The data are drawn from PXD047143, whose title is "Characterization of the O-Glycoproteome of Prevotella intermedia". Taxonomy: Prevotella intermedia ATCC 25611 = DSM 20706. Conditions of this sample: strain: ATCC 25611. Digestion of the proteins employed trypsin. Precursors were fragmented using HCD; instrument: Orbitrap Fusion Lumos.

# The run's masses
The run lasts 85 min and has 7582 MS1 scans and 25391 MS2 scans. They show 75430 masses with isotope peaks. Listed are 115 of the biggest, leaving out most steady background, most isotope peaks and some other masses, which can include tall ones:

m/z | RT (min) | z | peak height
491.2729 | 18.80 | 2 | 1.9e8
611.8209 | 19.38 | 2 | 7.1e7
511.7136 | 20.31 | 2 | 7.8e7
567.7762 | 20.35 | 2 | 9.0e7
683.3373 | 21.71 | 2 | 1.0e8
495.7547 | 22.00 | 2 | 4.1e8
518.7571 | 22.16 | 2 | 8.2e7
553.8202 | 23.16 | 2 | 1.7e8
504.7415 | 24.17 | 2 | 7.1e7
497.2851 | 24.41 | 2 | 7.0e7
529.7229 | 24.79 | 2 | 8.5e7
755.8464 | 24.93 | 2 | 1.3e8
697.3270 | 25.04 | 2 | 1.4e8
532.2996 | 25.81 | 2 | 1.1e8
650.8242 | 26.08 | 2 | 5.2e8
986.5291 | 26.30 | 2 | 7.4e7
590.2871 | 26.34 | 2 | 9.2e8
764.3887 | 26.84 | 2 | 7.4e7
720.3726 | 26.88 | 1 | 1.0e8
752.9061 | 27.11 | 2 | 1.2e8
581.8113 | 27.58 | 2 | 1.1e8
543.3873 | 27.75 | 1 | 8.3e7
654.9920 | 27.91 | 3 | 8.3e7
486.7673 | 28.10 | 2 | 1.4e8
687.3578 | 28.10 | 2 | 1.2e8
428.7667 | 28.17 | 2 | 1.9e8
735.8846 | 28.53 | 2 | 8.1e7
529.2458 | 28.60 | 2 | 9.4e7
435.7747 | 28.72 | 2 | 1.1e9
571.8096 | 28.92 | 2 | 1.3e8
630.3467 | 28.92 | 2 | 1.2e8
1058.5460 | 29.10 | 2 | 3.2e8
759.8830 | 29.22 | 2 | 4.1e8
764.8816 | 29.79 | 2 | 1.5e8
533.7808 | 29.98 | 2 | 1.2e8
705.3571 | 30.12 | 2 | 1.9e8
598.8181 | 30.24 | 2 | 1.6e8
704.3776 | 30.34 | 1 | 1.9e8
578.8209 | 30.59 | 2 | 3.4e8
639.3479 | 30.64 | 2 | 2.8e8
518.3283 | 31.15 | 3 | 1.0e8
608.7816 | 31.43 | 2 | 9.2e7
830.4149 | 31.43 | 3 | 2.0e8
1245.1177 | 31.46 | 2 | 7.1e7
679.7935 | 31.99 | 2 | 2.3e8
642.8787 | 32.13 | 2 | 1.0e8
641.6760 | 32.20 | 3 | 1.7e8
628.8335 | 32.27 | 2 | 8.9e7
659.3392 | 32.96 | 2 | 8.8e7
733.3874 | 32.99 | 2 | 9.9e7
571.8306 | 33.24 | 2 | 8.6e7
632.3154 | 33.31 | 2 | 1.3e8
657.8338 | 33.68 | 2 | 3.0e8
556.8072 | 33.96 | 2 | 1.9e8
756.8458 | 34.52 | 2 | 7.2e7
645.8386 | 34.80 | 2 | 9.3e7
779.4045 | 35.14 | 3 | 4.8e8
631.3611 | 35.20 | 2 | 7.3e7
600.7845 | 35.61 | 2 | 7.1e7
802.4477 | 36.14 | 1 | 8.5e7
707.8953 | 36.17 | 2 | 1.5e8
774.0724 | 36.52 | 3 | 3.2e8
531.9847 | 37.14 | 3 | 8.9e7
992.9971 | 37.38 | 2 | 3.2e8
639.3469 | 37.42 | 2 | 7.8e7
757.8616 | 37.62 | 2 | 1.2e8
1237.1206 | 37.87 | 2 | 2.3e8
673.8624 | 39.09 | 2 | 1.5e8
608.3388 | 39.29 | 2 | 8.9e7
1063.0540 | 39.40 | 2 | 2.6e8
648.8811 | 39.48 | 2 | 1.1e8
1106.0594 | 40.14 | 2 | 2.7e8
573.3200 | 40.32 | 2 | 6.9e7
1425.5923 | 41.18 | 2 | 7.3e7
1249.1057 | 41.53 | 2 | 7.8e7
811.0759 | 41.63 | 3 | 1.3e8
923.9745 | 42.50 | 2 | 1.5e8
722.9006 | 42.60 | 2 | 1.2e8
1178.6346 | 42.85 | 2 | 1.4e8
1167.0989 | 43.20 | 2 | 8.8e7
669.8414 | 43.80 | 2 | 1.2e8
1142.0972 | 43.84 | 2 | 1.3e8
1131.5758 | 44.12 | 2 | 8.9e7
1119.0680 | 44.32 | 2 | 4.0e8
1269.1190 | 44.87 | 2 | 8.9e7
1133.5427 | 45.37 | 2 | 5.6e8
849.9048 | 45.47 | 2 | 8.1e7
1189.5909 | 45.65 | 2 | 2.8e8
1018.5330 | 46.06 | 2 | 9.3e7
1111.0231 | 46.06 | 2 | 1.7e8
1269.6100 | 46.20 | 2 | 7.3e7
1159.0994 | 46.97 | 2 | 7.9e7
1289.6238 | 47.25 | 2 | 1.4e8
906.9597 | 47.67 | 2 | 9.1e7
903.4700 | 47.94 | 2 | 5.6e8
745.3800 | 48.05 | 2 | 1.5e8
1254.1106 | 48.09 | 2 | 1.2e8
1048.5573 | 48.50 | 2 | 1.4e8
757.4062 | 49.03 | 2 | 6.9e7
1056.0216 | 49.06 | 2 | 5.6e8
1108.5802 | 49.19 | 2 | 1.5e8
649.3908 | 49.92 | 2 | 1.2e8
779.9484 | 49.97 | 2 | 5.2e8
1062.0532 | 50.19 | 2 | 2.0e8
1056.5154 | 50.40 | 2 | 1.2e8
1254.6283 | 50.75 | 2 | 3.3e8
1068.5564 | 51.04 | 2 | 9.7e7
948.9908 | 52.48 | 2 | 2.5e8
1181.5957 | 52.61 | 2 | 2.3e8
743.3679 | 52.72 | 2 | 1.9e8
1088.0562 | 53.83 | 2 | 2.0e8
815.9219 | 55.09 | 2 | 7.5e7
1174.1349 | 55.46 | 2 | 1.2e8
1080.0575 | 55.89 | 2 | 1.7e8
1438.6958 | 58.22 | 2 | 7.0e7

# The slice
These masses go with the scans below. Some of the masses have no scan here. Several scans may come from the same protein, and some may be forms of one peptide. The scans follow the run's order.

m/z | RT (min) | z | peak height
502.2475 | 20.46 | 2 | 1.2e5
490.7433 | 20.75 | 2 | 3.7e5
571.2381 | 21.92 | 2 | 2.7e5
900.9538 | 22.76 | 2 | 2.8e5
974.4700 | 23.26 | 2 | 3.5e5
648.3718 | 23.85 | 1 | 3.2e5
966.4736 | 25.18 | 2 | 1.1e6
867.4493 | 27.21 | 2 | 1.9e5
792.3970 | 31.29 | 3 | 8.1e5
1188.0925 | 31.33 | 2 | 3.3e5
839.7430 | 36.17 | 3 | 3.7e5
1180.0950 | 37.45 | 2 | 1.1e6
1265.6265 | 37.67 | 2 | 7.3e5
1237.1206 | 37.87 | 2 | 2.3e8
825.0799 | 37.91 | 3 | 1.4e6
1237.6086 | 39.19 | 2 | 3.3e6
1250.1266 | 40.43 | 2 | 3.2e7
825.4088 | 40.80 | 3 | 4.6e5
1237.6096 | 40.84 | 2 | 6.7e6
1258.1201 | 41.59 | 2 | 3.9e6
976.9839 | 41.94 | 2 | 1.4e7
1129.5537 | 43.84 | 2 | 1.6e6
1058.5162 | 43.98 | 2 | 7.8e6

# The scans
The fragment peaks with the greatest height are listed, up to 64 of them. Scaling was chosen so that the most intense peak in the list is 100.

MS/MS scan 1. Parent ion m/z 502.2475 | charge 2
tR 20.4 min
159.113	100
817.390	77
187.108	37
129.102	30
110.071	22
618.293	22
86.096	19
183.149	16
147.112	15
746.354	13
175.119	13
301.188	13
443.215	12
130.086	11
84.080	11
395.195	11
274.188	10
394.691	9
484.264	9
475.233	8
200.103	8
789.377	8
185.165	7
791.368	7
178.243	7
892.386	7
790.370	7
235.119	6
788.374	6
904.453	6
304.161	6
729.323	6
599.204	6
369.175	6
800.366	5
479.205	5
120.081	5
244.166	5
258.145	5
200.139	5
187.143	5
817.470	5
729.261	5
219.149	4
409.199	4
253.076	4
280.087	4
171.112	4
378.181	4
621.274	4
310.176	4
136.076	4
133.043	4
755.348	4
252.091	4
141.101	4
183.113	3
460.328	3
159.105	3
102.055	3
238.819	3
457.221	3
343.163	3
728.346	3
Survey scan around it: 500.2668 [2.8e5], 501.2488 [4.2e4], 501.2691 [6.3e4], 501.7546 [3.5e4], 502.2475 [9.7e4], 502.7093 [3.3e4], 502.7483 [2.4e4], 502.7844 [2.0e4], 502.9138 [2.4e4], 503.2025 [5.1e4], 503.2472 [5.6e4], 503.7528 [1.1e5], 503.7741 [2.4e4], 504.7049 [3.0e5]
Putative peptide: SVAQEM(cam)GPK (tentative); else SVAQE(cam)MGPK (speculative)
Localization is not certain.
From: 3-oxoacyl-[acyl-carrier-protein] reductase (fabG, A0A0H5BA35), if the peptide is right
What each peak is, assuming the first:
159.113,a2
817.390,y7
187.108,b2
129.102,y1-H2O
618.293,y5
147.112,y1
746.354,y6
301.188,y3
130.086,y1-NH3
84.080,Imm-K-NH3
200.103,internal-AQ
729.323,y6-NH3
369.175,b4-NH3
800.366,y7-NH3
244.166,y2
258.145,b3
409.199,y7^2+
171.112,internal-VA
102.055,Imm-E
728.346,y6-H2O

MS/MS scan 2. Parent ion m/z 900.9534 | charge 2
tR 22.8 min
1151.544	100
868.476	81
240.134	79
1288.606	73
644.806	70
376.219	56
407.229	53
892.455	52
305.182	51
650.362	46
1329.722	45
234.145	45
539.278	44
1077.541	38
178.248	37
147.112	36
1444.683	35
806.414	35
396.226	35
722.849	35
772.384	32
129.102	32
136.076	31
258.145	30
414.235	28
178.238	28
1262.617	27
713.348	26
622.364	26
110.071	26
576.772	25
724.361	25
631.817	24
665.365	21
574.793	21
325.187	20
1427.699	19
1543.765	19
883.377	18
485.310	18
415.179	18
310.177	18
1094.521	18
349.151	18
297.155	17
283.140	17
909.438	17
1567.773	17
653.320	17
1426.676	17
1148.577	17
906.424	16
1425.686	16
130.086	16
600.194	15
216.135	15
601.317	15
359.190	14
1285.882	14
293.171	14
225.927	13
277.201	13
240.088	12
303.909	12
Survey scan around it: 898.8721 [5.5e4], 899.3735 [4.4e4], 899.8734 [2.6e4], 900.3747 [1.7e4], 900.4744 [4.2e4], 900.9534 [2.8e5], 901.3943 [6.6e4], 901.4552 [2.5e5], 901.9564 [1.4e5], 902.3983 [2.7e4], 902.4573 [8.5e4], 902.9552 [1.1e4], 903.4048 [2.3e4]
Putative peptide: ASVVGVHGNAGQANYAASK (firm)
From: 3-oxoacyl-[acyl-carrier-protein] reductase (fabG, A0A0H5BA35)
What each peak is:
1151.544,y12
240.134,b3-H2O
1288.606,y13
644.806,y13^2+
376.219,y4
892.455,b10
305.182,y3
650.362,b7
234.145,y2
539.278,y5
1077.541,b12
147.112,y1
1444.683,y15
396.226,b5-H2O
722.849,y15^2+
772.384,y16^2+
129.102,y1-H2O
136.076,Imm-Y
258.145,b3
414.235,b5
1262.617,b14
713.348,b15^2+
622.364,a7
110.071,Imm-H
724.361,y7
631.817,b14^2+
574.793,b13^2+
1543.765,y16
1094.521,y11
349.151,internal-ANY
909.438,y9
1567.773,b17
653.320,y6
1426.676,y15-H2O
1148.577,b13
1425.686,b15
130.086,y1-NH3
216.135,y2-H2O
359.190,y4-NH3

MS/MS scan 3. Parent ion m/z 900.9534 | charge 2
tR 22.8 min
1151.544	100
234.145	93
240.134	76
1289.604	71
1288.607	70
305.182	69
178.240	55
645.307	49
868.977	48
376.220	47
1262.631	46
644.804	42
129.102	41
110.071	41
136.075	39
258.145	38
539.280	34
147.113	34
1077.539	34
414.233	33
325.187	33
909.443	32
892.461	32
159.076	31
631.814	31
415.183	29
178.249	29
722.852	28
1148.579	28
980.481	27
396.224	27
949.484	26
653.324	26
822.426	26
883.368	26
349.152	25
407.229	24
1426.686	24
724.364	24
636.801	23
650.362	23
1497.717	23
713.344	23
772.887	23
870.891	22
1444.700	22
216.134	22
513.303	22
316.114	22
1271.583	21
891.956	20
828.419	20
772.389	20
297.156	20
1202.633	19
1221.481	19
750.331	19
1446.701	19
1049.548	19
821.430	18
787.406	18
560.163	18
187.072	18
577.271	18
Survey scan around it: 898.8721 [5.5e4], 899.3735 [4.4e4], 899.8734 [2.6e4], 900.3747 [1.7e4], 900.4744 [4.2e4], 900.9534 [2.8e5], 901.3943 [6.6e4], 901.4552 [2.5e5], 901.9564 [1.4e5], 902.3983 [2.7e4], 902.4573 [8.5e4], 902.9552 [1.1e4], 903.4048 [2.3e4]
Same precursor as scan 2 and at about the same time. The peaks in common include that scan's y7, y9, y12, y13, y13^2+, y15, y15^2+ and y16^2+.
Putative peptide: ASVVGVHGNAGQANYAASK (firm)
From: 3-oxoacyl-[acyl-carrier-protein] reductase (fabG, A0A0H5BA35)
What each peak is:
1151.544,y12
234.145,y2
240.134,b3-H2O
1289.604,y13 13C
1288.607,y13
305.182,y3
645.307,y13^2+ 13C
376.220,y4
1262.631,b14
644.804,y13^2+
129.102,y1-H2O
110.071,Imm-H
136.075,Imm-Y
258.145,b3
539.280,y5
147.113,y1
1077.539,b12
414.233,b5
909.443,y9
892.461,b10
159.076,b2
631.814,b14^2+
722.852,y15^2+
1148.579,b13
980.481,y10
396.224,b5-H2O
949.484,b11
653.324,y6
349.152,internal-ANY
1426.686,y15-H2O
724.364,y7
650.362,b7
713.344,b15^2+
772.887,y16^2+ 13C
1444.700,y15
216.134,y2-H2O
513.303,b6
1271.583,y13-NH3
891.956,prec-H2O^2+
772.389,y16^2+
1049.548,a12
821.430,b9

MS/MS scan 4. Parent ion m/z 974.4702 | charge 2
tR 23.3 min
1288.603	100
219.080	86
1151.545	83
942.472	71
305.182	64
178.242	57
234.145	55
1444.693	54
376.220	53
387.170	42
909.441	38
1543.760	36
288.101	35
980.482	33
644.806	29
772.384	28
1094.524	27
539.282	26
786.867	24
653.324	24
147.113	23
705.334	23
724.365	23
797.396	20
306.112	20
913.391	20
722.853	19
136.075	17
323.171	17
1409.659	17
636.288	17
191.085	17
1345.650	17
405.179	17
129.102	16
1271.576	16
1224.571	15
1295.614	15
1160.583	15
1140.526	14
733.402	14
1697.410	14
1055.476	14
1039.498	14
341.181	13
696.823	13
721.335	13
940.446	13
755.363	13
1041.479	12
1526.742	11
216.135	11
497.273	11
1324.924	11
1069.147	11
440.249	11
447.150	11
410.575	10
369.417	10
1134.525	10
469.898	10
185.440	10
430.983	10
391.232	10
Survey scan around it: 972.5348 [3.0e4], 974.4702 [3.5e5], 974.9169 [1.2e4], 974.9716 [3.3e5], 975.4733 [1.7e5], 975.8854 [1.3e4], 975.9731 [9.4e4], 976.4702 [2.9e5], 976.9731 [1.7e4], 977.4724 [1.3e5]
Against scan 2, this peptide measures about 147.03 Da heavier. The peaks in common include that scan's y11, y12, y13, y13^2+, y15, y15^2+, y16 and y16^2+. Moved by the same mass: that scan's b3 to 405.179 (b4 here), b7 to 797.396 (b8 here), b10 to 1039.498 (b11 here), b12 to 1224.571 (b13 here), b13 to 1295.614 (b14 here).
Putative peptide: M(ox)ASVVGVHGNAGQANYAASK (firm)
From: 3-oxoacyl-[acyl-carrier-protein] reductase (fabG, A0A0H5BA35)
What each peak is:
1288.603,y13
219.080,b2
1151.545,y12
942.472,prec-CH4SO^2+
305.182,y3
234.145,y2
1444.693,y15
376.220,y4
387.170,b4-H2O
909.441,y9
1543.760,y16
288.101,b3-H2O
980.482,y10
644.806,y13^2+
772.384,y16^2+
1094.524,y11
539.282,y5
786.867,b16^2+
653.324,y6
147.113,y1
705.334,b15^2+
724.365,y7
797.396,b8
306.112,b3
722.853,y15^2+
136.075,Imm-Y
1409.659,b15
191.085,a2
405.179,b4
129.102,y1-H2O
1271.576,y13-NH3
1224.571,b13
1295.614,b14
1160.583,b13-CH4SO
733.402,b8-CH4SO
1039.498,b11
341.181,b4-CH4SO
696.823,b15-NH3^2+
1526.742,y16-NH3
216.135,y2-H2O
497.273,b6-CH4SO
440.249,b5-CH4SO
1134.525,y12-NH3

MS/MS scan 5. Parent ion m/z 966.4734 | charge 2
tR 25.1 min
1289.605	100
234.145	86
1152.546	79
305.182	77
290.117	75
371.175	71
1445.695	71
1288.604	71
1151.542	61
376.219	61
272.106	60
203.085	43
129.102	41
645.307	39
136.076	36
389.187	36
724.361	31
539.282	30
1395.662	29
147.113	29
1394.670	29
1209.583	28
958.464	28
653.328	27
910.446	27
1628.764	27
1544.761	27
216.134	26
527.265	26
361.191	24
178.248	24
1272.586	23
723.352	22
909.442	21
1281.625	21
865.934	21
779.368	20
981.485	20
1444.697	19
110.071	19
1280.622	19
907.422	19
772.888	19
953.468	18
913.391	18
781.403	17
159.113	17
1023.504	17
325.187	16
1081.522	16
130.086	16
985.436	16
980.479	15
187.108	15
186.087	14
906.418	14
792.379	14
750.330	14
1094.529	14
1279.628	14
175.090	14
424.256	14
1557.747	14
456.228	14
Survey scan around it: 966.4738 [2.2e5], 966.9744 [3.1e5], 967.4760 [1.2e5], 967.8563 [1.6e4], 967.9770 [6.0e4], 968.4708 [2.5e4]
Relative to scan 4, this peptide measures about 15.99 Da lighter. The peaks in common include scan 4's y6, y7, y9, y10, y11, y12, y13 and y15. Moved by the same mass: that scan's b2 to 203.085, b3 to 290.117, b4 to 389.187, b8 to 781.403, b11 to 1023.504.
Putative peptide: MASVVGVHGNAGQANYAASK (firm)
From: 3-oxoacyl-[acyl-carrier-protein] reductase (fabG, A0A0H5BA35)
What each peak is:
1289.605,y13 13C
234.145,y2
1152.546,y12 13C
305.182,y3
290.117,b3
371.175,b4-H2O
1288.604,y13
1151.542,y12
376.219,y4
272.106,b3-H2O
203.085,b2
129.102,y1-H2O
136.076,Imm-Y
389.187,b4
724.361,y7
539.282,y5
147.113,y1
653.328,y6
216.134,y2-H2O
527.265,b6-H2O
361.191,a4
909.442,y9
1281.625,b14 13C2
1444.697,y15
110.071,Imm-H
1280.622,b14 13C
781.403,b8
159.113,internal-SV-CO
1023.504,b11
130.086,y1-NH3
980.479,y10
187.108,internal-SV
186.087,internal-NA
1094.529,y11
1279.628,b14
175.090,a2

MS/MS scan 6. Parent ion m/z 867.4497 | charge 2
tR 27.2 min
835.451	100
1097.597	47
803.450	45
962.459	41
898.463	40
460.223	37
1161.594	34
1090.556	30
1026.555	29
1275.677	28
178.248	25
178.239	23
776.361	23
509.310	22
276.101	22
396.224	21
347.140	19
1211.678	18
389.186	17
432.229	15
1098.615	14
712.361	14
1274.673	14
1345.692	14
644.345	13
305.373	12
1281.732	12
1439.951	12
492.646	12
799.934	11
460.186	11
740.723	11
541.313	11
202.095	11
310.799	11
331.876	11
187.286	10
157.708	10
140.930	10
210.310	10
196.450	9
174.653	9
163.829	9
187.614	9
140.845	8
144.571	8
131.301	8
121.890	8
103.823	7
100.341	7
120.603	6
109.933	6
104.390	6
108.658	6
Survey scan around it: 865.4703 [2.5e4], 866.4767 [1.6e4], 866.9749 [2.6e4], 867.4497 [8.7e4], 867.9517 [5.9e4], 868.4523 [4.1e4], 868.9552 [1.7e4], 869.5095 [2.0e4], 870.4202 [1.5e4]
Putative peptide: AGM(ox)IALAKSVAQEM(ox)GPK (good)
From: 3-oxoacyl-[acyl-carrier-protein] reductase (fabG, A0A0H5BA35)
What each peak is:
835.451,prec-CH4SO^2+
1097.597,y11-CH4SO
962.459,y9
898.463,y9-CH4SO
460.223,b5
1161.594,y11
1090.556,y10
1026.555,y10-CH4SO
776.361,y7
509.310,b6-CH4SO
276.101,b3
396.224,b5-CH4SO
389.186,b4
432.229,a5
712.361,y7-CH4SO
1274.673,y12
644.345,b7

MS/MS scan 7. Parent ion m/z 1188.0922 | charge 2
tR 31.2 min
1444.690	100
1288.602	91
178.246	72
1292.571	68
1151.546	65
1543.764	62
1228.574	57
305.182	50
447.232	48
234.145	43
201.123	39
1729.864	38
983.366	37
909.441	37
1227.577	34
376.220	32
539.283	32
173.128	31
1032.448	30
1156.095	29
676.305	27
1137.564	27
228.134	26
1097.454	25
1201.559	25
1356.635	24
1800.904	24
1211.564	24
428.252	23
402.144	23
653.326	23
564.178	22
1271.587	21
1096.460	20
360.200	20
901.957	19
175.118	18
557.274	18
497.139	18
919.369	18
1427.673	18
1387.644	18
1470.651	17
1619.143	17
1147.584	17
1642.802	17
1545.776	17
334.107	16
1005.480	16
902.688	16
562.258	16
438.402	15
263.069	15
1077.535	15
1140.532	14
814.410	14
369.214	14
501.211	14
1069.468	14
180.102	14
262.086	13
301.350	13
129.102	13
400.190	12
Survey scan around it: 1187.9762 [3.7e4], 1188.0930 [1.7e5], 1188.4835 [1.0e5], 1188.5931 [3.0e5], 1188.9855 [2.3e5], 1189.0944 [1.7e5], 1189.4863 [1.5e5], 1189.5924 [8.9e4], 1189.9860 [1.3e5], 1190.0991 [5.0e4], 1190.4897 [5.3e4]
Relative to scan 4, the neutral mass is about 427.24 Da heavier. The peaks in common include that scan's y4, y5, y6, y9, y12, y13, y15 and y16.
Putative peptide: SIINM(ox)ASVVGVHGNAGQANYAASK (firm)
From: 3-oxoacyl-[acyl-carrier-protein] reductase (fabG, A0A0H5BA35)
What each peak is:
1444.690,y15
1288.602,y13
1151.546,y12
1543.764,y16
305.182,y3
234.145,y2
201.123,b2
1729.864,y18
909.441,y9
376.220,y4
539.283,y5
173.128,a2
1156.095,prec-CH4SO^2+
228.134,internal-IN
1800.904,y19
428.252,b4
653.326,y6
1271.587,y13-NH3
557.274,b5-H2O
1427.673,y15-NH3
814.410,b8-H2O
262.086,internal-NM(ox)
129.102,y1-H2O

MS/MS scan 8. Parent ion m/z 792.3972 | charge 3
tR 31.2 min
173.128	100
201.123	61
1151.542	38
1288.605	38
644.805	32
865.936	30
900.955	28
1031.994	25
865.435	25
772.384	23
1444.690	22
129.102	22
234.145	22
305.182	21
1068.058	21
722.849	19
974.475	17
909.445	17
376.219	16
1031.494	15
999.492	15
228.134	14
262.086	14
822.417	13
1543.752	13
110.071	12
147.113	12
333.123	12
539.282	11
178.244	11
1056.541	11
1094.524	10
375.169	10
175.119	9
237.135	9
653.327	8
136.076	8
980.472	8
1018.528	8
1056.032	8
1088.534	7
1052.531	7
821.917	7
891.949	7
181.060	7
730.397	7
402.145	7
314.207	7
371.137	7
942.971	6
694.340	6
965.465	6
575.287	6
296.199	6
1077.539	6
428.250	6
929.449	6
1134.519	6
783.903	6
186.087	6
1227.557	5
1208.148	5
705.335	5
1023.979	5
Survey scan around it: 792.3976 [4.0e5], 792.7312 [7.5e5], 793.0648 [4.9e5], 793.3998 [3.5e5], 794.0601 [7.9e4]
Same neutral mass as scan 7, in a different charge state and at about the same time. Shared peaks include scan 7's y4, y5, y6, y9, y12, y13, y15 and y16.
Putative peptide: SIINM(ox)ASVVGVHGNAGQANYAASK (firm)
From: 3-oxoacyl-[acyl-carrier-protein] reductase (fabG, A0A0H5BA35)
What each peak is:
173.128,a2
201.123,b2
1151.542,y12
1288.605,y13
644.805,y13^2+
865.936,y18^2+ 13C
900.955,y19^2+
1031.994,y21^2+ 13C
865.435,y18^2+
772.384,y16^2+
1444.690,y15
129.102,y1-H2O
234.145,y2
305.182,y3
722.849,y15^2+
974.475,y20^2+
909.445,y9
376.219,y4
1031.494,y21^2+
999.492,y21-CH4SO^2+
228.134,internal-IN
262.086,internal-NM(ox)
822.417,y17^2+ 13C
1543.752,y16
110.071,Imm-H
147.113,y1
333.123,internal-NM(ox)A
539.282,y5
1094.524,y11
375.169,internal-INM(ox)
237.135,internal-VH
653.327,y6
136.076,Imm-Y
980.472,y10
821.917,y17^2+
891.949,y19-H2O^2+
314.207,b3
694.340,y14^2+
965.465,y20-H2O^2+
575.287,b5
296.199,b3-H2O
428.250,b4
1134.519,y12-NH3
186.087,internal-NA

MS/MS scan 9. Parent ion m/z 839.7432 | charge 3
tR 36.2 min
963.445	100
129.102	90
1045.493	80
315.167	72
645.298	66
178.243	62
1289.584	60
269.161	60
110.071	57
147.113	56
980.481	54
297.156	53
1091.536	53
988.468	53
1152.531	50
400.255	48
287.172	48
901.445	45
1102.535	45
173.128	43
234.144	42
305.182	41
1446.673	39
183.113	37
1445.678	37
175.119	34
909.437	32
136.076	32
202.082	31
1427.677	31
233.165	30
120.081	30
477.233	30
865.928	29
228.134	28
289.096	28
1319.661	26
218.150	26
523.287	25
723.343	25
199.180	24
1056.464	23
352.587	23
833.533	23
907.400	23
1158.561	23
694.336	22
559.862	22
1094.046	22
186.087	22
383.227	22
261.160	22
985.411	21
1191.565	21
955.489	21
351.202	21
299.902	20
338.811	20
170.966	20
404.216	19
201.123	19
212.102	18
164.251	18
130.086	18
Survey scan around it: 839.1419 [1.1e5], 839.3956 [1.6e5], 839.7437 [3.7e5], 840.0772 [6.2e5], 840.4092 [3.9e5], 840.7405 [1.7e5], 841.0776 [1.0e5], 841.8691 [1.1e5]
Putative peptide: GGSIINM(ox)AS(fo)VVGVHGNAGQANYAASK (speculative)
From: 3-oxoacyl-[acyl-carrier-protein] reductase (fabG, A0A0H5BA35), if the peptide is right
What each peak is:
963.445,y10-NH3
129.102,y1-H2O
1045.493,y21^2+
315.167,b4
110.071,Imm-H
147.113,y1
980.481,y10
297.156,b4-H2O
988.468,y20^2+
287.172,y3-H2O
234.144,y2
305.182,y3
909.437,y9
136.076,Imm-Y
202.082,b3
1427.677,y15-NH3
1158.561,y23^2+
694.336,y14^2+
130.086,y1-NH3

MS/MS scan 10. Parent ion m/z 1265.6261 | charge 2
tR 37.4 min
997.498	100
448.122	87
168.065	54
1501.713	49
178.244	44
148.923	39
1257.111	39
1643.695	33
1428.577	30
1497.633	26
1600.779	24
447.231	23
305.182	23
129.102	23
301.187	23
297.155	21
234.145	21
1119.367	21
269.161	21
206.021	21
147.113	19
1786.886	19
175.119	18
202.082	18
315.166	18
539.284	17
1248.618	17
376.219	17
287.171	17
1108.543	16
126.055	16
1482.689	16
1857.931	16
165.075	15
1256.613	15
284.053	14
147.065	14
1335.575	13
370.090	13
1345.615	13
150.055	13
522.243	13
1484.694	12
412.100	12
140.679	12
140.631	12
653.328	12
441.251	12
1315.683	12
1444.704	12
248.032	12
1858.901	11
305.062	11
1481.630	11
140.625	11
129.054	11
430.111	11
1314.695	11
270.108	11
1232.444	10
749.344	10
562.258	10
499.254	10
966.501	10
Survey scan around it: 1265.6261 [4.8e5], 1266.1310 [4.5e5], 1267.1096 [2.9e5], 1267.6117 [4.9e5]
Relative to scan 5, the neutral mass is about 598.31 Da heavier. Recurring here: scan 5's y1, y2, y3, y4, y5 and y6.
Putative peptide: GGSIINMASVVGVH(cam)GNAGQANYAASK (fair)
From: 3-oxoacyl-[acyl-carrier-protein] reductase (fabG, A0A0H5BA35), if the peptide is right
What each peak is:
1501.713,y15
1257.111,prec-NH3^2+
1600.779,y16
305.182,y3
129.102,y1-H2O
297.155,b4-H2O
234.145,y2
147.113,y1
1786.886,y18
202.082,b3
315.166,b4
539.284,y5
376.219,y4
287.171,y3-H2O
1108.543,y22^2+
1857.931,y19
1256.613,prec-H2O^2+
1345.615,y13
1484.694,y15-NH3
653.328,y6
1444.704,y14

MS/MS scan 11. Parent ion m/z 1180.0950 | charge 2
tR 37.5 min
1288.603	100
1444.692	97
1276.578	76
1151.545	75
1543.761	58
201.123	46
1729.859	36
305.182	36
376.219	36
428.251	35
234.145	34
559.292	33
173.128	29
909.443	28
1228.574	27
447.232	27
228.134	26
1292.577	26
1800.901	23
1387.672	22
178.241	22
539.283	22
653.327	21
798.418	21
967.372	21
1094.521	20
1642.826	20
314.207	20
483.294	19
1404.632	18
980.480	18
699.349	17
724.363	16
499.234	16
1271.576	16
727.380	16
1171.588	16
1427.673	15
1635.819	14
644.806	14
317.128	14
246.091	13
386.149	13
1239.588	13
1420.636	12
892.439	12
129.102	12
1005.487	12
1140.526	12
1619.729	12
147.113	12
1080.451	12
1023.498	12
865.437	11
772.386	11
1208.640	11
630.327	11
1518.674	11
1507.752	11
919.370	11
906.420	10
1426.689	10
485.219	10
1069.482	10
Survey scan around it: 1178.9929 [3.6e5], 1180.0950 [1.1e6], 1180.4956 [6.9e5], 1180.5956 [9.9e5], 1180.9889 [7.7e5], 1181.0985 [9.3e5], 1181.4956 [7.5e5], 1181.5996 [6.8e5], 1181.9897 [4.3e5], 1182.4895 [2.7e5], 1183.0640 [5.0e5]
Compared with scan 8, the neutral mass is about 15.99 Da lighter. Recurring here: scan 8's y11, y12, y13, y13^2+, y15, y16, y16^2+ and y18^2+. Shifted by that mass, divided by the ion's charge: that scan's b5 to 559.292, y21^2+ to 1023.498.
Putative peptide: SIINMASVVGVHGNAGQANYAASK (firm)
From: 3-oxoacyl-[acyl-carrier-protein] reductase (fabG, A0A0H5BA35)
What each peak is:
1288.603,y13
1444.692,y15
1151.545,y12
1543.761,y16
201.123,b2
1729.859,y18
305.182,y3
376.219,y4
428.251,b4
234.145,y2
559.292,b5
173.128,a2
909.443,y9
228.134,internal-IN
1800.901,y19
1387.672,y14
539.283,y5
653.327,y6
798.418,b8-H2O
1094.521,y11
1642.826,y17
314.207,b3
980.480,y10
699.349,b7-H2O
724.363,y7
1271.576,y13-NH3
1171.588,prec-NH3^2+
1427.673,y15-NH3
1635.819,b17
644.806,y13^2+
317.128,internal-NMA
246.091,internal-NM
892.439,y19-NH3^2+
129.102,y1-H2O
147.113,y1
1023.498,y21^2+
865.437,y18^2+
772.386,y16^2+
1208.640,b12
630.327,b6
1426.689,y15-H2O

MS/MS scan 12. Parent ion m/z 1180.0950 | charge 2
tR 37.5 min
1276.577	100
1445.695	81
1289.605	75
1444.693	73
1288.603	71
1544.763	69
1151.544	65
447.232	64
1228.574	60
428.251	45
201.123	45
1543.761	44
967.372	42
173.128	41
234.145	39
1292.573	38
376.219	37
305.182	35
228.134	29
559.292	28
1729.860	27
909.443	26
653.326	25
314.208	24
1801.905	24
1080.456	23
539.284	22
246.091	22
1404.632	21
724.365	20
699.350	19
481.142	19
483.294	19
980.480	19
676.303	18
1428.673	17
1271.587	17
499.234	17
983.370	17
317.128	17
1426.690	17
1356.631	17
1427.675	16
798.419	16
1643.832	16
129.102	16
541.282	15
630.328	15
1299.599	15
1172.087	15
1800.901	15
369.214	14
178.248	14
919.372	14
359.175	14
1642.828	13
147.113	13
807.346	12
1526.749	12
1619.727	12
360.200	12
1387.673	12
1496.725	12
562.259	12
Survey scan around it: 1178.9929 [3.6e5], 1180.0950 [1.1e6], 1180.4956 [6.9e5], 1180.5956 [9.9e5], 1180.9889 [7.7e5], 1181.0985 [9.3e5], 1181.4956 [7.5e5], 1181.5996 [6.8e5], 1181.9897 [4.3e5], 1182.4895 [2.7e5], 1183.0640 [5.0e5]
Same precursor as scan 11 and at about the same time. Shared peaks include that scan's y12, y13, y14, y15, y16, y17, y18 and y19.
Putative peptide: SIINMASVVGVHGNAGQANYAASK (firm)
From: 3-oxoacyl-[acyl-carrier-protein] reductase (fabG, A0A0H5BA35)
What each peak is:
1445.695,y15 13C
1289.605,y13 13C
1444.693,y15
1288.603,y13
1544.763,y16 13C
1151.544,y12
428.251,b4
201.123,b2
1543.761,y16
173.128,a2
234.145,y2
376.219,y4
305.182,y3
228.134,internal-IN
559.292,b5
1729.860,y18
909.443,y9
653.326,y6
314.208,b3
1801.905,y19 13C
539.284,y5
246.091,internal-NM
724.365,y7
699.350,b7-H2O
980.480,y10
1428.673,y15-NH3 13C
1271.587,y13-NH3
317.128,internal-NMA
1426.690,y15-H2O
1427.675,y15-NH3
798.419,b8-H2O
1643.832,y17 13C
129.102,y1-H2O
541.282,b5-H2O
630.328,b6
1800.901,y19
359.175,internal-INM
1642.828,y17
147.113,y1
1387.673,y14

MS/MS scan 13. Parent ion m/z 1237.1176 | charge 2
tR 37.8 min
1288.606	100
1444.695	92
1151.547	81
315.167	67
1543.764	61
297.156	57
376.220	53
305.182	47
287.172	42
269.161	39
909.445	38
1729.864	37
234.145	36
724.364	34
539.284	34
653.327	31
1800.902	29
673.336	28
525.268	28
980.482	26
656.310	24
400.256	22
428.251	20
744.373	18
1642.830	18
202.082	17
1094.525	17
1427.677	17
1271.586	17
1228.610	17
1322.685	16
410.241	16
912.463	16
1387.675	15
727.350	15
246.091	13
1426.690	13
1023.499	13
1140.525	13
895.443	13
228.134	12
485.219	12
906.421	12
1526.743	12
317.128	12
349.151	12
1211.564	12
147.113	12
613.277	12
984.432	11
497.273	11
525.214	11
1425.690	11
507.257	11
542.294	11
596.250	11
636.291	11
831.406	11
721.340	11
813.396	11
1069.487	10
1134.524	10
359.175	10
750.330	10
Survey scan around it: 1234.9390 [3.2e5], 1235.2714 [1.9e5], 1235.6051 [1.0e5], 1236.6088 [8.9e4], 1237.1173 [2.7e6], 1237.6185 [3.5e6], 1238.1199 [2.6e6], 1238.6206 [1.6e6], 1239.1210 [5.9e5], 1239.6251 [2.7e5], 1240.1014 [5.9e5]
Compared with scan 11, this peptide measures about 114.05 Da heavier. Recurring here: that scan's y13, y14, y15, y16, y17, y18, y19 and y21^2+. Moved by the same mass: scan 11's b2 to 315.167 (b4 here), b3 to 428.251 (b5 here), b4 to 542.294 (b6 here), b5 to 673.336 (b7 here), b6 to 744.373 (b8 here).
Putative peptide: GGSIINMASVVGVHGNAGQANYAASK (firm)
From: 3-oxoacyl-[acyl-carrier-protein] reductase (fabG, A0A0H5BA35)
What each peak is:
1288.606,y13
1444.695,y15
1151.547,y12
315.167,b4
1543.764,y16
297.156,b4-H2O
376.220,y4
305.182,y3
287.172,y3-H2O
909.445,y9
1729.864,y18
234.145,y2
724.364,y7
539.284,y5
653.327,y6
1800.902,y19
673.336,b7
525.268,b6-NH3
980.482,y10
656.310,b7-NH3
400.256,a5
428.251,b5
744.373,b8
1642.830,y17
202.082,b3
1094.525,y11
1427.677,y15-NH3
1271.586,y13-NH3
1228.610,prec-NH3^2+
1322.685,b14
410.241,b5-H2O
912.463,b10-H2O
1387.675,y14
727.350,b8-NH3
246.091,internal-NM
1426.690,y15-H2O
1023.499,y21^2+
228.134,internal-IN
1526.743,y16-NH3
317.128,internal-NMA
349.151,internal-ANY
147.113,y1
542.294,b6
831.406,b9
813.396,b9-H2O
1134.524,y12-NH3
359.175,internal-INM

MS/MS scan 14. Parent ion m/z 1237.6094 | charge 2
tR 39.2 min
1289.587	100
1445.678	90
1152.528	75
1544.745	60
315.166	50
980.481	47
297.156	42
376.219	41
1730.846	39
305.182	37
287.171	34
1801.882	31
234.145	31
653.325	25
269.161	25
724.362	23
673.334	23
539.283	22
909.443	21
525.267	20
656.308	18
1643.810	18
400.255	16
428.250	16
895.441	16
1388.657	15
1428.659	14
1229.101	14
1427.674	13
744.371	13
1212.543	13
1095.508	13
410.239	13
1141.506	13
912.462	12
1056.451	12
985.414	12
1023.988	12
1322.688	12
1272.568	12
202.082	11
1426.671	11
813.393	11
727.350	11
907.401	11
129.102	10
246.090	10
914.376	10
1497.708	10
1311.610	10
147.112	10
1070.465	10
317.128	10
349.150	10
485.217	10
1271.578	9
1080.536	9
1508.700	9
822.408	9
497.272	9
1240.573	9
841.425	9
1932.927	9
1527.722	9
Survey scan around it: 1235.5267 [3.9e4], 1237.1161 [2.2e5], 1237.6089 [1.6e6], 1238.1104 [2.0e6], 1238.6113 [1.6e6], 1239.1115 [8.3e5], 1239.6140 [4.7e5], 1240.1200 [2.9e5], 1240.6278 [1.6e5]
Against scan 13, this peptide measures about 0.98 Da heavier. Shared peaks include that scan's y2, y3, y4, y5, y6, y7, y9 and y10. Moved by the same mass: scan 13's y11 to 1095.508, y12 to 1152.528, y13 to 1289.587, y14 to 1388.657, y15 to 1445.678.
Putative peptide: GGSIINMASVVGVHGN(deam)AGQANYAASK (firm)
From: 3-oxoacyl-[acyl-carrier-protein] reductase (fabG, A0A0H5BA35)
What each peak is:
1289.587,y13
1445.678,y15
1152.528,y12
1544.745,y16
315.166,b4
980.481,y10
297.156,b4-H2O
376.219,y4
1730.846,y18
305.182,y3
287.171,y3-H2O
1801.882,y19
234.145,y2
653.325,y6
724.362,y7
673.334,b7
539.283,y5
909.443,y9
525.267,b6-NH3
656.308,b7-NH3
1643.810,y17
400.255,a5
428.250,b5
1388.657,y14
1428.659,y15-NH3
1229.101,prec-NH3^2+
1427.674,y15-H2O
744.371,b8
1095.508,y11
410.239,b5-H2O
912.462,b10-H2O
1023.988,y21^2+
1322.688,b14
1272.568,y13-NH3
202.082,b3
813.393,b9-H2O
727.350,b8-NH3
129.102,y1-H2O
246.090,internal-NM
147.112,y1
317.128,internal-NMA
349.150,internal-ANY
1271.578,y13-H2O
1080.536,y22^2+
822.408,y17^2+
1932.927,y20
1527.722,y16-NH3

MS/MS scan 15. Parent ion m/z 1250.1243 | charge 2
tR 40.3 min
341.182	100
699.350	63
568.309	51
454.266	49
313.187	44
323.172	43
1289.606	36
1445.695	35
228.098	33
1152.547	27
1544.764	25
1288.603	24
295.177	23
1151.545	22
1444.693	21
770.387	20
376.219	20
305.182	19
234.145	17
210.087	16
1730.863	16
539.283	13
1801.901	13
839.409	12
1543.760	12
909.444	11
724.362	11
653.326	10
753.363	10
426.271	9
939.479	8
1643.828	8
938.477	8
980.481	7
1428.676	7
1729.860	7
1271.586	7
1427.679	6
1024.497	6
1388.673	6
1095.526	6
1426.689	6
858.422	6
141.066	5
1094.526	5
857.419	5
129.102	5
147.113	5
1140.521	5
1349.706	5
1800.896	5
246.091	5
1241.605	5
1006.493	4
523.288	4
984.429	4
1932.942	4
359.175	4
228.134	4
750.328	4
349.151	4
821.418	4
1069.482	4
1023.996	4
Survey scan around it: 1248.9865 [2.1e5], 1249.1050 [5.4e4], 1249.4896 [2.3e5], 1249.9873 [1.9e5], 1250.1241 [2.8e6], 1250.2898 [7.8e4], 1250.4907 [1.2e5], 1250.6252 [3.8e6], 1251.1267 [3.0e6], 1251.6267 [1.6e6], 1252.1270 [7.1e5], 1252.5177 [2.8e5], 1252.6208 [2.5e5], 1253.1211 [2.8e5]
Compared with scan 13, the neutral mass is about 26.01 Da heavier. Recurring here: that scan's y10, y11, y12, y13, y15, y16, y18 and y19. Moved by the same mass: scan 13's b3 to 228.098, b4 to 341.182, b5 to 454.266, b6 to 568.309, b7 to 699.350.
Putative peptide: (+26)-GGSIINMASVVGVHGNAGQANYAASK (good)
From: 3-oxoacyl-[acyl-carrier-protein] reductase (fabG, A0A0H5BA35)
What each peak is:
341.182,b4
699.350,b7
568.309,b6
454.266,b5
313.187,a4
323.172,b4-H2O
1289.606,y13 13C
1445.695,y15 13C
228.098,b3
1152.547,y12 13C
1288.603,y13
1151.545,y12
1444.693,y15
770.387,b8
376.219,y4
305.182,y3
234.145,y2
210.087,b3-H2O
539.283,y5
839.409,b9-H2O
1543.760,y16
909.444,y9
724.362,y7
653.326,y6
753.363,b8-NH3
426.271,a5
939.479,b10-H2O 13C
938.477,b10-H2O
980.481,y10
1428.676,y15-NH3 13C
1729.860,y18
1271.586,y13-NH3
1427.679,y15-NH3
1095.526,y11 13C
1426.689,y15-H2O
858.422,b9 13C
141.066,b2
1094.526,y11
857.419,b9
129.102,y1-H2O
147.113,y1
1800.896,y19
246.091,internal-NM
1241.605,prec-NH3^2+
359.175,internal-INM
228.134,internal-IN
349.151,internal-ANY

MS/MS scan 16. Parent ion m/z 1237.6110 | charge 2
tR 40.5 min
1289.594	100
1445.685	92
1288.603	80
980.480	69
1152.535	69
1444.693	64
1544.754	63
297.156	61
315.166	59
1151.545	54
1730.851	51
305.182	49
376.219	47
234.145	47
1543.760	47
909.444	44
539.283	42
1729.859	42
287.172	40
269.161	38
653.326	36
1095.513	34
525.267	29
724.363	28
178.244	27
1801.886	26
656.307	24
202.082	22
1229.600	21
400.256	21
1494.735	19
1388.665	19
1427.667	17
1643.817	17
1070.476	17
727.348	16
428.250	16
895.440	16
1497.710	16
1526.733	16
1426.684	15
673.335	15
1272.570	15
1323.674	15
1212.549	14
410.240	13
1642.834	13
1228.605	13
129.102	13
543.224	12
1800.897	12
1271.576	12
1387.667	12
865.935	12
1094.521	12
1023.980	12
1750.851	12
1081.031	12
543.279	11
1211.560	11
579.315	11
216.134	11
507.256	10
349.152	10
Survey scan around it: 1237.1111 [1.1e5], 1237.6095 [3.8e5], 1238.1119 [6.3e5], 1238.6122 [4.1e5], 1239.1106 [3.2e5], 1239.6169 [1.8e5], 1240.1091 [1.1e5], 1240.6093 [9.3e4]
The same precursor as scan 14. A modification may sit on another residue here, which would move the fragments between the two sites. The peaks in common include scan 14's y3, y4, y5, y6, y7, y9, y10 and y21^2+.
Putative peptide: GGSIIN(deam)MASVVGVHGNAGQANYAASK (fair)
From: 3-oxoacyl-[acyl-carrier-protein] reductase (fabG, A0A0H5BA35), if the peptide is right
What each peak is:
1445.685,y15 13C
1288.603,y13
980.480,y10
1444.693,y15
1544.754,y16 13C
297.156,b4-H2O
315.166,b4
1151.545,y12
1730.851,y18 13C
305.182,y3
376.219,y4
234.145,y2
1543.760,y16
909.444,y9
539.283,y5
1729.859,y18
287.172,y3-H2O
653.326,y6
525.267,b6-H2O
724.363,y7
1801.886,y19 13C
656.307,b7-H2O
202.082,b3
400.256,a5
1494.735,b16
1388.665,y14 13C
1427.667,y15-NH3
727.348,b8-H2O
428.250,b5
1526.733,y16-NH3
1426.684,y15-H2O
1272.570,y13-NH3 13C
1323.674,b14
410.240,b5-H2O
1642.834,y17
1228.605,prec-H2O^2+
129.102,y1-H2O
1800.897,y19
1271.576,y13-NH3
1387.667,y14
1094.521,y11
1023.980,y21^2+
1750.851,b19
543.279,b6
216.134,y2-H2O
349.152,internal-ANY

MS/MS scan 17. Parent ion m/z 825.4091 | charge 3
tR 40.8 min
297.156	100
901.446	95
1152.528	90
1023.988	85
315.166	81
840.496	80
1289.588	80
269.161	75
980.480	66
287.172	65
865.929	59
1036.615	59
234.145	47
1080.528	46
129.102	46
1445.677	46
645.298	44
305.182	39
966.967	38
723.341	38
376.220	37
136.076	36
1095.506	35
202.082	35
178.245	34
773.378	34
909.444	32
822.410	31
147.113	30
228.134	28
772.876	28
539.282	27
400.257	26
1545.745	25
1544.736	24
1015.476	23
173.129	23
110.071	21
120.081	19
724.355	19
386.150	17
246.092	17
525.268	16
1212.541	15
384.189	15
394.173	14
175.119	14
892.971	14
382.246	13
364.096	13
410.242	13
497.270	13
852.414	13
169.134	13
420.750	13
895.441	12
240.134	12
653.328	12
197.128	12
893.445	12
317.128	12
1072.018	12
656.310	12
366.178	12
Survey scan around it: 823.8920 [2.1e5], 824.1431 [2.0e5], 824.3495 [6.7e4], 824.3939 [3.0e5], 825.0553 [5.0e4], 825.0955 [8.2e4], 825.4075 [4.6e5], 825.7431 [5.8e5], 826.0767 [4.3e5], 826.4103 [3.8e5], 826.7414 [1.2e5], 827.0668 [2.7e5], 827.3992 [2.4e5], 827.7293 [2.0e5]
Same neutral mass as scan 14, in a different charge state, but 2 min later. Recurring here: scan 14's y11, y12, y13, y15, y16, y17^2+, y21^2+ and y22^2+.
Putative peptide: GGSIINMASVVGVHGN(deam)AGQANYAASK (firm)
From: 3-oxoacyl-[acyl-carrier-protein] reductase (fabG, A0A0H5BA35)
What each peak is:
297.156,b4-H2O
901.446,y19^2+
1152.528,y12
1023.988,y21^2+
315.166,b4
1289.588,y13
980.480,y10
287.172,y3-H2O
865.929,y18^2+
234.145,y2
1080.528,y22^2+
129.102,y1-H2O
1445.677,y15
645.298,y13^2+
305.182,y3
966.967,y20^2+
723.341,y15^2+
376.220,y4
136.076,Imm-Y
1095.506,y11
202.082,b3
773.378,y16^2+ 13C
909.444,y9
822.410,y17^2+
147.113,y1
228.134,internal-IN
772.876,y16^2+
539.282,y5
1545.745,y16 13C
1544.736,y16
1015.476,y21-NH3^2+
110.071,Imm-H
724.355,y7
246.092,internal-NM
525.268,b6-NH3
410.242,b5-H2O
852.414,y8
653.328,y6
317.128,internal-NMA
1072.018,y22-NH3^2+
656.310,b7-NH3

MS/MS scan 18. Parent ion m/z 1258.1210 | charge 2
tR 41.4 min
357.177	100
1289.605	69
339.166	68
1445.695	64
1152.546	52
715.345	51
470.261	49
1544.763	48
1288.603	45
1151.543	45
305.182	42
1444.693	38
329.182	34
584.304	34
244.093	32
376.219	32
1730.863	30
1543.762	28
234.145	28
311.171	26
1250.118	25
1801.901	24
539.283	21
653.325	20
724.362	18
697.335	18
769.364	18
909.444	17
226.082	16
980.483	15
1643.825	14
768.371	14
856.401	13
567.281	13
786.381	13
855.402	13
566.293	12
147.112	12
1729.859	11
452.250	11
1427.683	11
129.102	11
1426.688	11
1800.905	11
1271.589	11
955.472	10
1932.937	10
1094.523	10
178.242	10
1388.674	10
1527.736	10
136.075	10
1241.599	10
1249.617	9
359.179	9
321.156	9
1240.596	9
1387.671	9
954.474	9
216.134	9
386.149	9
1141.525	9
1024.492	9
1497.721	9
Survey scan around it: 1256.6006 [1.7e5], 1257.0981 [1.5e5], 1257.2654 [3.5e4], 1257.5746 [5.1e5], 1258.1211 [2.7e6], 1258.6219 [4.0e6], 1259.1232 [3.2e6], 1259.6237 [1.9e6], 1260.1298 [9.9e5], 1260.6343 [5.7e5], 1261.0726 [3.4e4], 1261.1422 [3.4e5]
Against scan 13, this peptide measures about 42.01 Da heavier. Shared peaks include that scan's y11, y12, y13, y14, y15, y16, y18 and y19. Moved by the same mass: that scan's b3 to 244.093, b4 to 357.177, b5 to 470.261, b6 to 584.304, b7 to 715.345.
Putative peptide: (ac)-GGSIINMASVVGVHGNAGQANYAASK (good)
From: 3-oxoacyl-[acyl-carrier-protein] reductase (fabG, A0A0H5BA35)
What each peak is:
357.177,b4
1289.605,y13 13C
339.166,b4-H2O
1445.695,y15 13C
1152.546,y12 13C
715.345,b7
470.261,b5
1544.763,y16 13C
1288.603,y13
1151.543,y12
305.182,y3
1444.693,y15
329.182,a4
584.304,b6
244.093,b3
376.219,y4
1543.762,y16
234.145,y2
1250.118,prec-NH3^2+ 13C
539.283,y5
653.325,y6
724.362,y7
697.335,b7-H2O
909.444,y9
226.082,b3-H2O
980.483,y10
856.401,b9-H2O 13C
567.281,b6-NH3
786.381,b8
855.402,b9-H2O
566.293,b6-H2O
147.112,y1
1729.859,y18
452.250,b5-H2O
1427.683,y15-H2O 13C
129.102,y1-H2O
1426.688,y15-H2O
1800.905,y19
955.472,b10-H2O 13C
1094.523,y11
1388.674,y14 13C
136.075,Imm-Y
1249.617,prec-NH3^2+
1387.671,y14
954.474,b10-H2O
216.134,y2-H2O

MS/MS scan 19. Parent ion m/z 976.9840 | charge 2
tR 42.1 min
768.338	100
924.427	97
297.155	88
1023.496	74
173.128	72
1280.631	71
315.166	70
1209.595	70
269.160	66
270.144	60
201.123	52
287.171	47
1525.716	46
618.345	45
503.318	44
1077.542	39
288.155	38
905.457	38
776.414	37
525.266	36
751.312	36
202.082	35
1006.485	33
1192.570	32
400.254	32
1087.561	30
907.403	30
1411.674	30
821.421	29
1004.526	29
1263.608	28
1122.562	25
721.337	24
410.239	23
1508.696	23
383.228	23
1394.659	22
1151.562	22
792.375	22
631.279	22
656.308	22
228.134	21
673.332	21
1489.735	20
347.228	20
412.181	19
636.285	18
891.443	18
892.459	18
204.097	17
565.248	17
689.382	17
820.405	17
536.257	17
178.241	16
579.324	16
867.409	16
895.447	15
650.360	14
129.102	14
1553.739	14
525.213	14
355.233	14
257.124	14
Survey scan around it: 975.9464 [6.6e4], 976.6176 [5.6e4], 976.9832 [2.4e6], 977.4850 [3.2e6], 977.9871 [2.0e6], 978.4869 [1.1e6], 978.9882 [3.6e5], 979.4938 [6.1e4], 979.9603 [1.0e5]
Against scan 13, the neutral mass is about 520.27 Da lighter. Recurring here: scan 13's b3, b4 and b7. Moved by the same mass: that scan's y7 to 204.097 (y2 here), y12 to 631.279 (y7 here), y13 to 768.338 (y8 here), y14 to 867.409 (y9 here), y15 to 924.427 (y10 here).
Putative peptide: GGSIINMASVVGVHGNAGQAN (firm)
From: 3-oxoacyl-[acyl-carrier-protein] reductase (fabG, A0A0H5BA35)
What each peak is:
768.338,y8
924.427,y10
297.155,b4-H2O
1023.496,y11
173.128,internal-SI-CO
1280.631,y14
315.166,b4
1209.595,y13
201.123,internal-SI
287.171,a4
1525.716,y16
525.266,b6-NH3
751.312,y8-NH3
202.082,b3
1192.570,y13-NH3
907.403,y10-NH3
1411.674,y15
1263.608,y14-NH3
1122.562,y12
410.239,b5-H2O
1508.696,y16-NH3
1394.659,y15-NH3
631.279,y7
656.308,b7-NH3
228.134,internal-IN
673.332,b7
204.097,y2
867.409,y9
355.233,internal-VVGV
257.124,internal-AGQ

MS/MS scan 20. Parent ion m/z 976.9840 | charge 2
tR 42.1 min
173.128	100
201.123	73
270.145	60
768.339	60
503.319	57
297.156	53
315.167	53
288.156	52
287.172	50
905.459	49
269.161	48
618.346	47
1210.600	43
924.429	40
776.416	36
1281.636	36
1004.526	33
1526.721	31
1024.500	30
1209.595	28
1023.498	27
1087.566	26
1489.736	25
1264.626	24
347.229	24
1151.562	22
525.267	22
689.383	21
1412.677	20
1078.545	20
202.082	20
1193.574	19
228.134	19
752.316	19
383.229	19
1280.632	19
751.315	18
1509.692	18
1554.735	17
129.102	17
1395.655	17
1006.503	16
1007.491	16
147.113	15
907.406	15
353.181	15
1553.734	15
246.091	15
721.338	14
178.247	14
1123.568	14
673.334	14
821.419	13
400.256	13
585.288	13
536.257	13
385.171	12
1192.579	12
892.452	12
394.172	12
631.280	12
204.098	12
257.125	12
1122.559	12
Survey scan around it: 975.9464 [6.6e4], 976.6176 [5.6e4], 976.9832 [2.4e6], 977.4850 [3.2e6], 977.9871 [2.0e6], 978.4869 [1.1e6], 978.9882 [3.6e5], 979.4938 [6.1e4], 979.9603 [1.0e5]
Same precursor as scan 19 and at about the same time. Recurring here: that scan's y2, y7, y8, y10, y11, y12, y13 and y14.
Putative peptide: GGSIINMASVVGVHGNAGQAN (firm)
From: 3-oxoacyl-[acyl-carrier-protein] reductase (fabG, A0A0H5BA35)
What each peak is:
768.339,y8
297.156,b4-H2O
315.167,b4
287.172,a4
924.429,y10
1024.500,y11 13C
1209.595,y13
1023.498,y11
525.267,b6-NH3
202.082,b3
1280.632,y14
751.315,y8-NH3
907.406,y10-NH3
1123.568,y12 13C
673.334,b7
1192.579,y13-NH3
631.280,y7
204.098,y2
257.125,internal-AGQ
1122.559,y12

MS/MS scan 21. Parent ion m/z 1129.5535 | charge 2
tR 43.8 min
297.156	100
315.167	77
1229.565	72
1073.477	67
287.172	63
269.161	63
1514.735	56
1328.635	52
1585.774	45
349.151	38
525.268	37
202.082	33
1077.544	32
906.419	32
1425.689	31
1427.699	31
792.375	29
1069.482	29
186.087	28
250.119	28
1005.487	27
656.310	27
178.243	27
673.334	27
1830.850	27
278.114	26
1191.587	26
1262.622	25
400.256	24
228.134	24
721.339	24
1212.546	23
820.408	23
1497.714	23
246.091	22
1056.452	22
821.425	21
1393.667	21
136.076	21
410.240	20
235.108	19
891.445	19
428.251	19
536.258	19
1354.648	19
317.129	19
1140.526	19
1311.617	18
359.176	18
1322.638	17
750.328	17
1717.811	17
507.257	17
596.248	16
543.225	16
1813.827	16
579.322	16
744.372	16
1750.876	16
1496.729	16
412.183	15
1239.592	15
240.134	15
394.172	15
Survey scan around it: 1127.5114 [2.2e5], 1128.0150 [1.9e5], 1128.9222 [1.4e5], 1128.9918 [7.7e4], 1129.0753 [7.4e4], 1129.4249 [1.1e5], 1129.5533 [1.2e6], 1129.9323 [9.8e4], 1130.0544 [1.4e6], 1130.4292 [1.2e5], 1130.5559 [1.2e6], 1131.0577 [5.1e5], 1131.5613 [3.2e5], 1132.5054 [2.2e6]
Relative to scan 13, this peptide measures about 215.13 Da lighter. Recurring here: scan 13's b3, b4, b5, b7 and b8. Moved by the same mass: scan 13's y13 to 1073.477 (y11 here), y15 to 1229.565 (y13 here), y16 to 1328.635 (y14 here), y17 to 1427.699 (y15 here), y18 to 1514.735 (y16 here).
Putative peptide: GGSIINMASVVGVHGNAGQANYAA (good)
From: 3-oxoacyl-[acyl-carrier-protein] reductase (fabG, A0A0H5BA35)
What each peak is:
297.156,b4-H2O
315.167,b4
1229.565,y13
1073.477,y11
287.172,a4
1514.735,y16
1328.635,y14
1585.774,y17
349.151,internal-ANY
525.268,b6-NH3
202.082,b3
1427.699,y15
186.087,internal-NA
250.119,internal-NY-CO
656.310,b7-NH3
673.334,b7
1830.850,y19
278.114,internal-NY
400.256,a5
228.134,internal-IN
1212.546,y13-NH3
1497.714,y16-NH3
246.091,internal-NM
1056.452,y11-NH3
136.076,Imm-Y
410.240,b5-H2O
235.108,internal-YA
428.251,b5
317.129,internal-NMA
1311.617,y14-NH3
359.176,internal-INM
1813.827,y19-NH3
744.372,b8
1496.729,y16-H2O

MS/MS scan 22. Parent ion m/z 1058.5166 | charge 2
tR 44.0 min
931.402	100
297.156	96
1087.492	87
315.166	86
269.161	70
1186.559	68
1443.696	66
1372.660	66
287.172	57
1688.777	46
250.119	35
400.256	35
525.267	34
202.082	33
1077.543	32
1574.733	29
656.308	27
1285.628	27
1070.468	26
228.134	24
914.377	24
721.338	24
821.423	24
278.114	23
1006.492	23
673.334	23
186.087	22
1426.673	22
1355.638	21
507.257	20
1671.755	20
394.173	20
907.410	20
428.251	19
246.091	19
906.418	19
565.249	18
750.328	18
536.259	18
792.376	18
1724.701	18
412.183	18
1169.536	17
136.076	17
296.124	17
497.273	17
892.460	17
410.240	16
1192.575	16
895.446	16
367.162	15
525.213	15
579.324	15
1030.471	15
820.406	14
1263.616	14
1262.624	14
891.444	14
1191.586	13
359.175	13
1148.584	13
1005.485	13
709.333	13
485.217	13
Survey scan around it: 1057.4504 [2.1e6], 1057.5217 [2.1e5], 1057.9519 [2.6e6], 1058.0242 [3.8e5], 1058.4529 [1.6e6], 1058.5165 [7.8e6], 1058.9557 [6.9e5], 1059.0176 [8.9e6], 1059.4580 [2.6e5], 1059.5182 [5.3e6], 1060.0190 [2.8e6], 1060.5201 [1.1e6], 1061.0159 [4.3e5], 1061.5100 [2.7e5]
Against scan 21, the neutral mass is about 142.07 Da lighter. The peaks in common include scan 21's b3, b4, b5 and b7. Moved by the same mass: that scan's y11 to 931.402 (y9 here), y13 to 1087.492 (y11 here), y14 to 1186.559 (y12 here), y15 to 1285.628 (y13 here), y16 to 1372.660 (y14 here).
Putative peptide: GGSIINMASVVGVHGNAGQANY (firm)
From: 3-oxoacyl-[acyl-carrier-protein] reductase (fabG, A0A0H5BA35)
What each peak is:
931.402,y9
297.156,b4-H2O
1087.492,y11
315.166,b4
1186.559,y12
1443.696,y15
1372.660,y14
287.172,a4
1688.777,y17
400.256,a5
525.267,b6-NH3
202.082,b3
1574.733,y16
656.308,b7-NH3
1285.628,y13
1070.468,y11-NH3
228.134,internal-IN
914.377,y9-NH3
278.114,y2-H2O
673.334,b7
186.087,internal-NA
1426.673,y15-NH3
1355.638,y14-NH3
1671.755,y17-NH3
428.251,b5
246.091,internal-NM
1169.536,y12-NH3
136.076,Imm-Y
296.124,y2
410.240,b5-H2O
367.162,y3
1030.471,y10
359.175,internal-INM

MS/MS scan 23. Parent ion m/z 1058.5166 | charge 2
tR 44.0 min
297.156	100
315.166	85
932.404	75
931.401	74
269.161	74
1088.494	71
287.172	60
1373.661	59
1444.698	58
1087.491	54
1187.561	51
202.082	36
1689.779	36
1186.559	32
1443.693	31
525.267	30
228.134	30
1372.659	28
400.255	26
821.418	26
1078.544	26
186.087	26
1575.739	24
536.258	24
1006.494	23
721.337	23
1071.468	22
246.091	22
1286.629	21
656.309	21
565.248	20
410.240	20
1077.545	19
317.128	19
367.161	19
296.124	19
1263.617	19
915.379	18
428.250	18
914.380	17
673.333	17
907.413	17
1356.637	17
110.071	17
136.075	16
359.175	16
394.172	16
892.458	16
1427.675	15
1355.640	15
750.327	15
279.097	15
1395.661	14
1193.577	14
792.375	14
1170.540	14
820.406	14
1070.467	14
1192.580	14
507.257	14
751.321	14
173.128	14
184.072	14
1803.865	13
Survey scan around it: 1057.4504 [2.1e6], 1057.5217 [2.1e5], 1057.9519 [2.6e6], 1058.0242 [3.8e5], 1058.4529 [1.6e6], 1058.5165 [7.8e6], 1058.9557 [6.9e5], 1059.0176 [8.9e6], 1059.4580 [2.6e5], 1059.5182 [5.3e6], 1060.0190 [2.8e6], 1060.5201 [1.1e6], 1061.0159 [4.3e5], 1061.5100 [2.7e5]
Same precursor as scan 22 and at about the same time. Recurring here: scan 22's b7, y2, y3, y9, y11, y12, y14 and y15.
Putative peptide: GGSIINMASVVGVHGNAGQANY (good)
From: 3-oxoacyl-[acyl-carrier-protein] reductase (fabG, A0A0H5BA35)
What each peak is:
297.156,b4-H2O
315.166,b4
932.404,y9 13C
931.401,y9
1088.494,y11 13C
287.172,a4
1087.491,y11
202.082,b3
1186.559,y12
1443.693,y15
525.267,b6-NH3
1372.659,y14
400.255,a5
656.309,b7-NH3
410.240,b5-H2O
317.128,internal-NMA
367.161,y3
296.124,y2
915.379,y9-NH3 13C
428.250,b5
914.380,y9-NH3
673.333,b7
1356.637,y14-NH3 13C
110.071,Imm-H
136.075,Imm-Y
359.175,internal-INM
1355.640,y14-NH3
279.097,y2-NH3
1070.467,y11-NH3
184.072,b3-H2O
1803.865,b20-NH3

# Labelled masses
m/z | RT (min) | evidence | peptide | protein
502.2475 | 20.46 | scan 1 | SVAQEM(cam)GPK (uncertain) | fabG, if the peptide is right
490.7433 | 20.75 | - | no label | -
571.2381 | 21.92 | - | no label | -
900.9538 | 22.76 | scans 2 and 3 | ASVVGVHGNAGQANYAASK | fabG
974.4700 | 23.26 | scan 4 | M(ox)ASVVGVHGNAGQANYAASK | fabG
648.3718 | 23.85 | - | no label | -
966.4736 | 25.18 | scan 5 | MASVVGVHGNAGQANYAASK | fabG
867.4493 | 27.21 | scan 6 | AGM(ox)IALAKSVAQEM(ox)GPK | fabG
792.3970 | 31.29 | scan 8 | SIINM(ox)ASVVGVHGNAGQANYAASK | fabG
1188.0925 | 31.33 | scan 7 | SIINM(ox)ASVVGVHGNAGQANYAASK | fabG
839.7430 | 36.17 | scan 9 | GGSIINM(ox)AS(fo)VVGVHGNAGQANYAASK (only a guess) | fabG, if the peptide is right
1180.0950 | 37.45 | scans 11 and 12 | SIINMASVVGVHGNAGQANYAASK | fabG
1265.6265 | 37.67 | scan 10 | GGSIINMASVVGVH(cam)GNAGQANYAASK (uncertain) | fabG, if the peptide is right
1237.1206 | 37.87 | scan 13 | GGSIINMASVVGVHGNAGQANYAASK | fabG
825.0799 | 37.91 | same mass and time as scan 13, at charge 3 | GGSIINMASVVGVHGNAGQANYAASK | fabG
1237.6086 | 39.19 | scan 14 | GGSIINMASVVGVHGN(deam)AGQANYAASK | fabG
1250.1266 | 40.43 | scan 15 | (+26)-GGSIINMASVVGVHGNAGQANYAASK | fabG
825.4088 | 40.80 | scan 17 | GGSIINMASVVGVHGN(deam)AGQANYAASK | fabG
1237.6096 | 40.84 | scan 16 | GGSIIN(deam)MASVVGVHGNAGQANYAASK (uncertain) | fabG, if the peptide is right
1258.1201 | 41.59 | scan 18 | (ac)-GGSIINMASVVGVHGNAGQANYAASK | fabG
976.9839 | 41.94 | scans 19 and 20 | GGSIINMASVVGVHGNAGQAN | fabG
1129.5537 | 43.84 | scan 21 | GGSIINMASVVGVHGNAGQANYAA | fabG
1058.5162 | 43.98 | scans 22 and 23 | GGSIINMASVVGVHGNAGQANY | fabG

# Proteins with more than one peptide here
- Scans 2, 3, 4, 5, 6, 7, 8, 11, 12, 13, 14, 15, 17, 18, 19, 20, 21, 22 and 23: 8 peptides of 3-oxoacyl-[acyl-carrier-protein] reductase (fabG, A0A0H5BA35). These scans cover residues 135-177 of its 248 residues. Scans 1, 9, 10 and 16 may belong here too.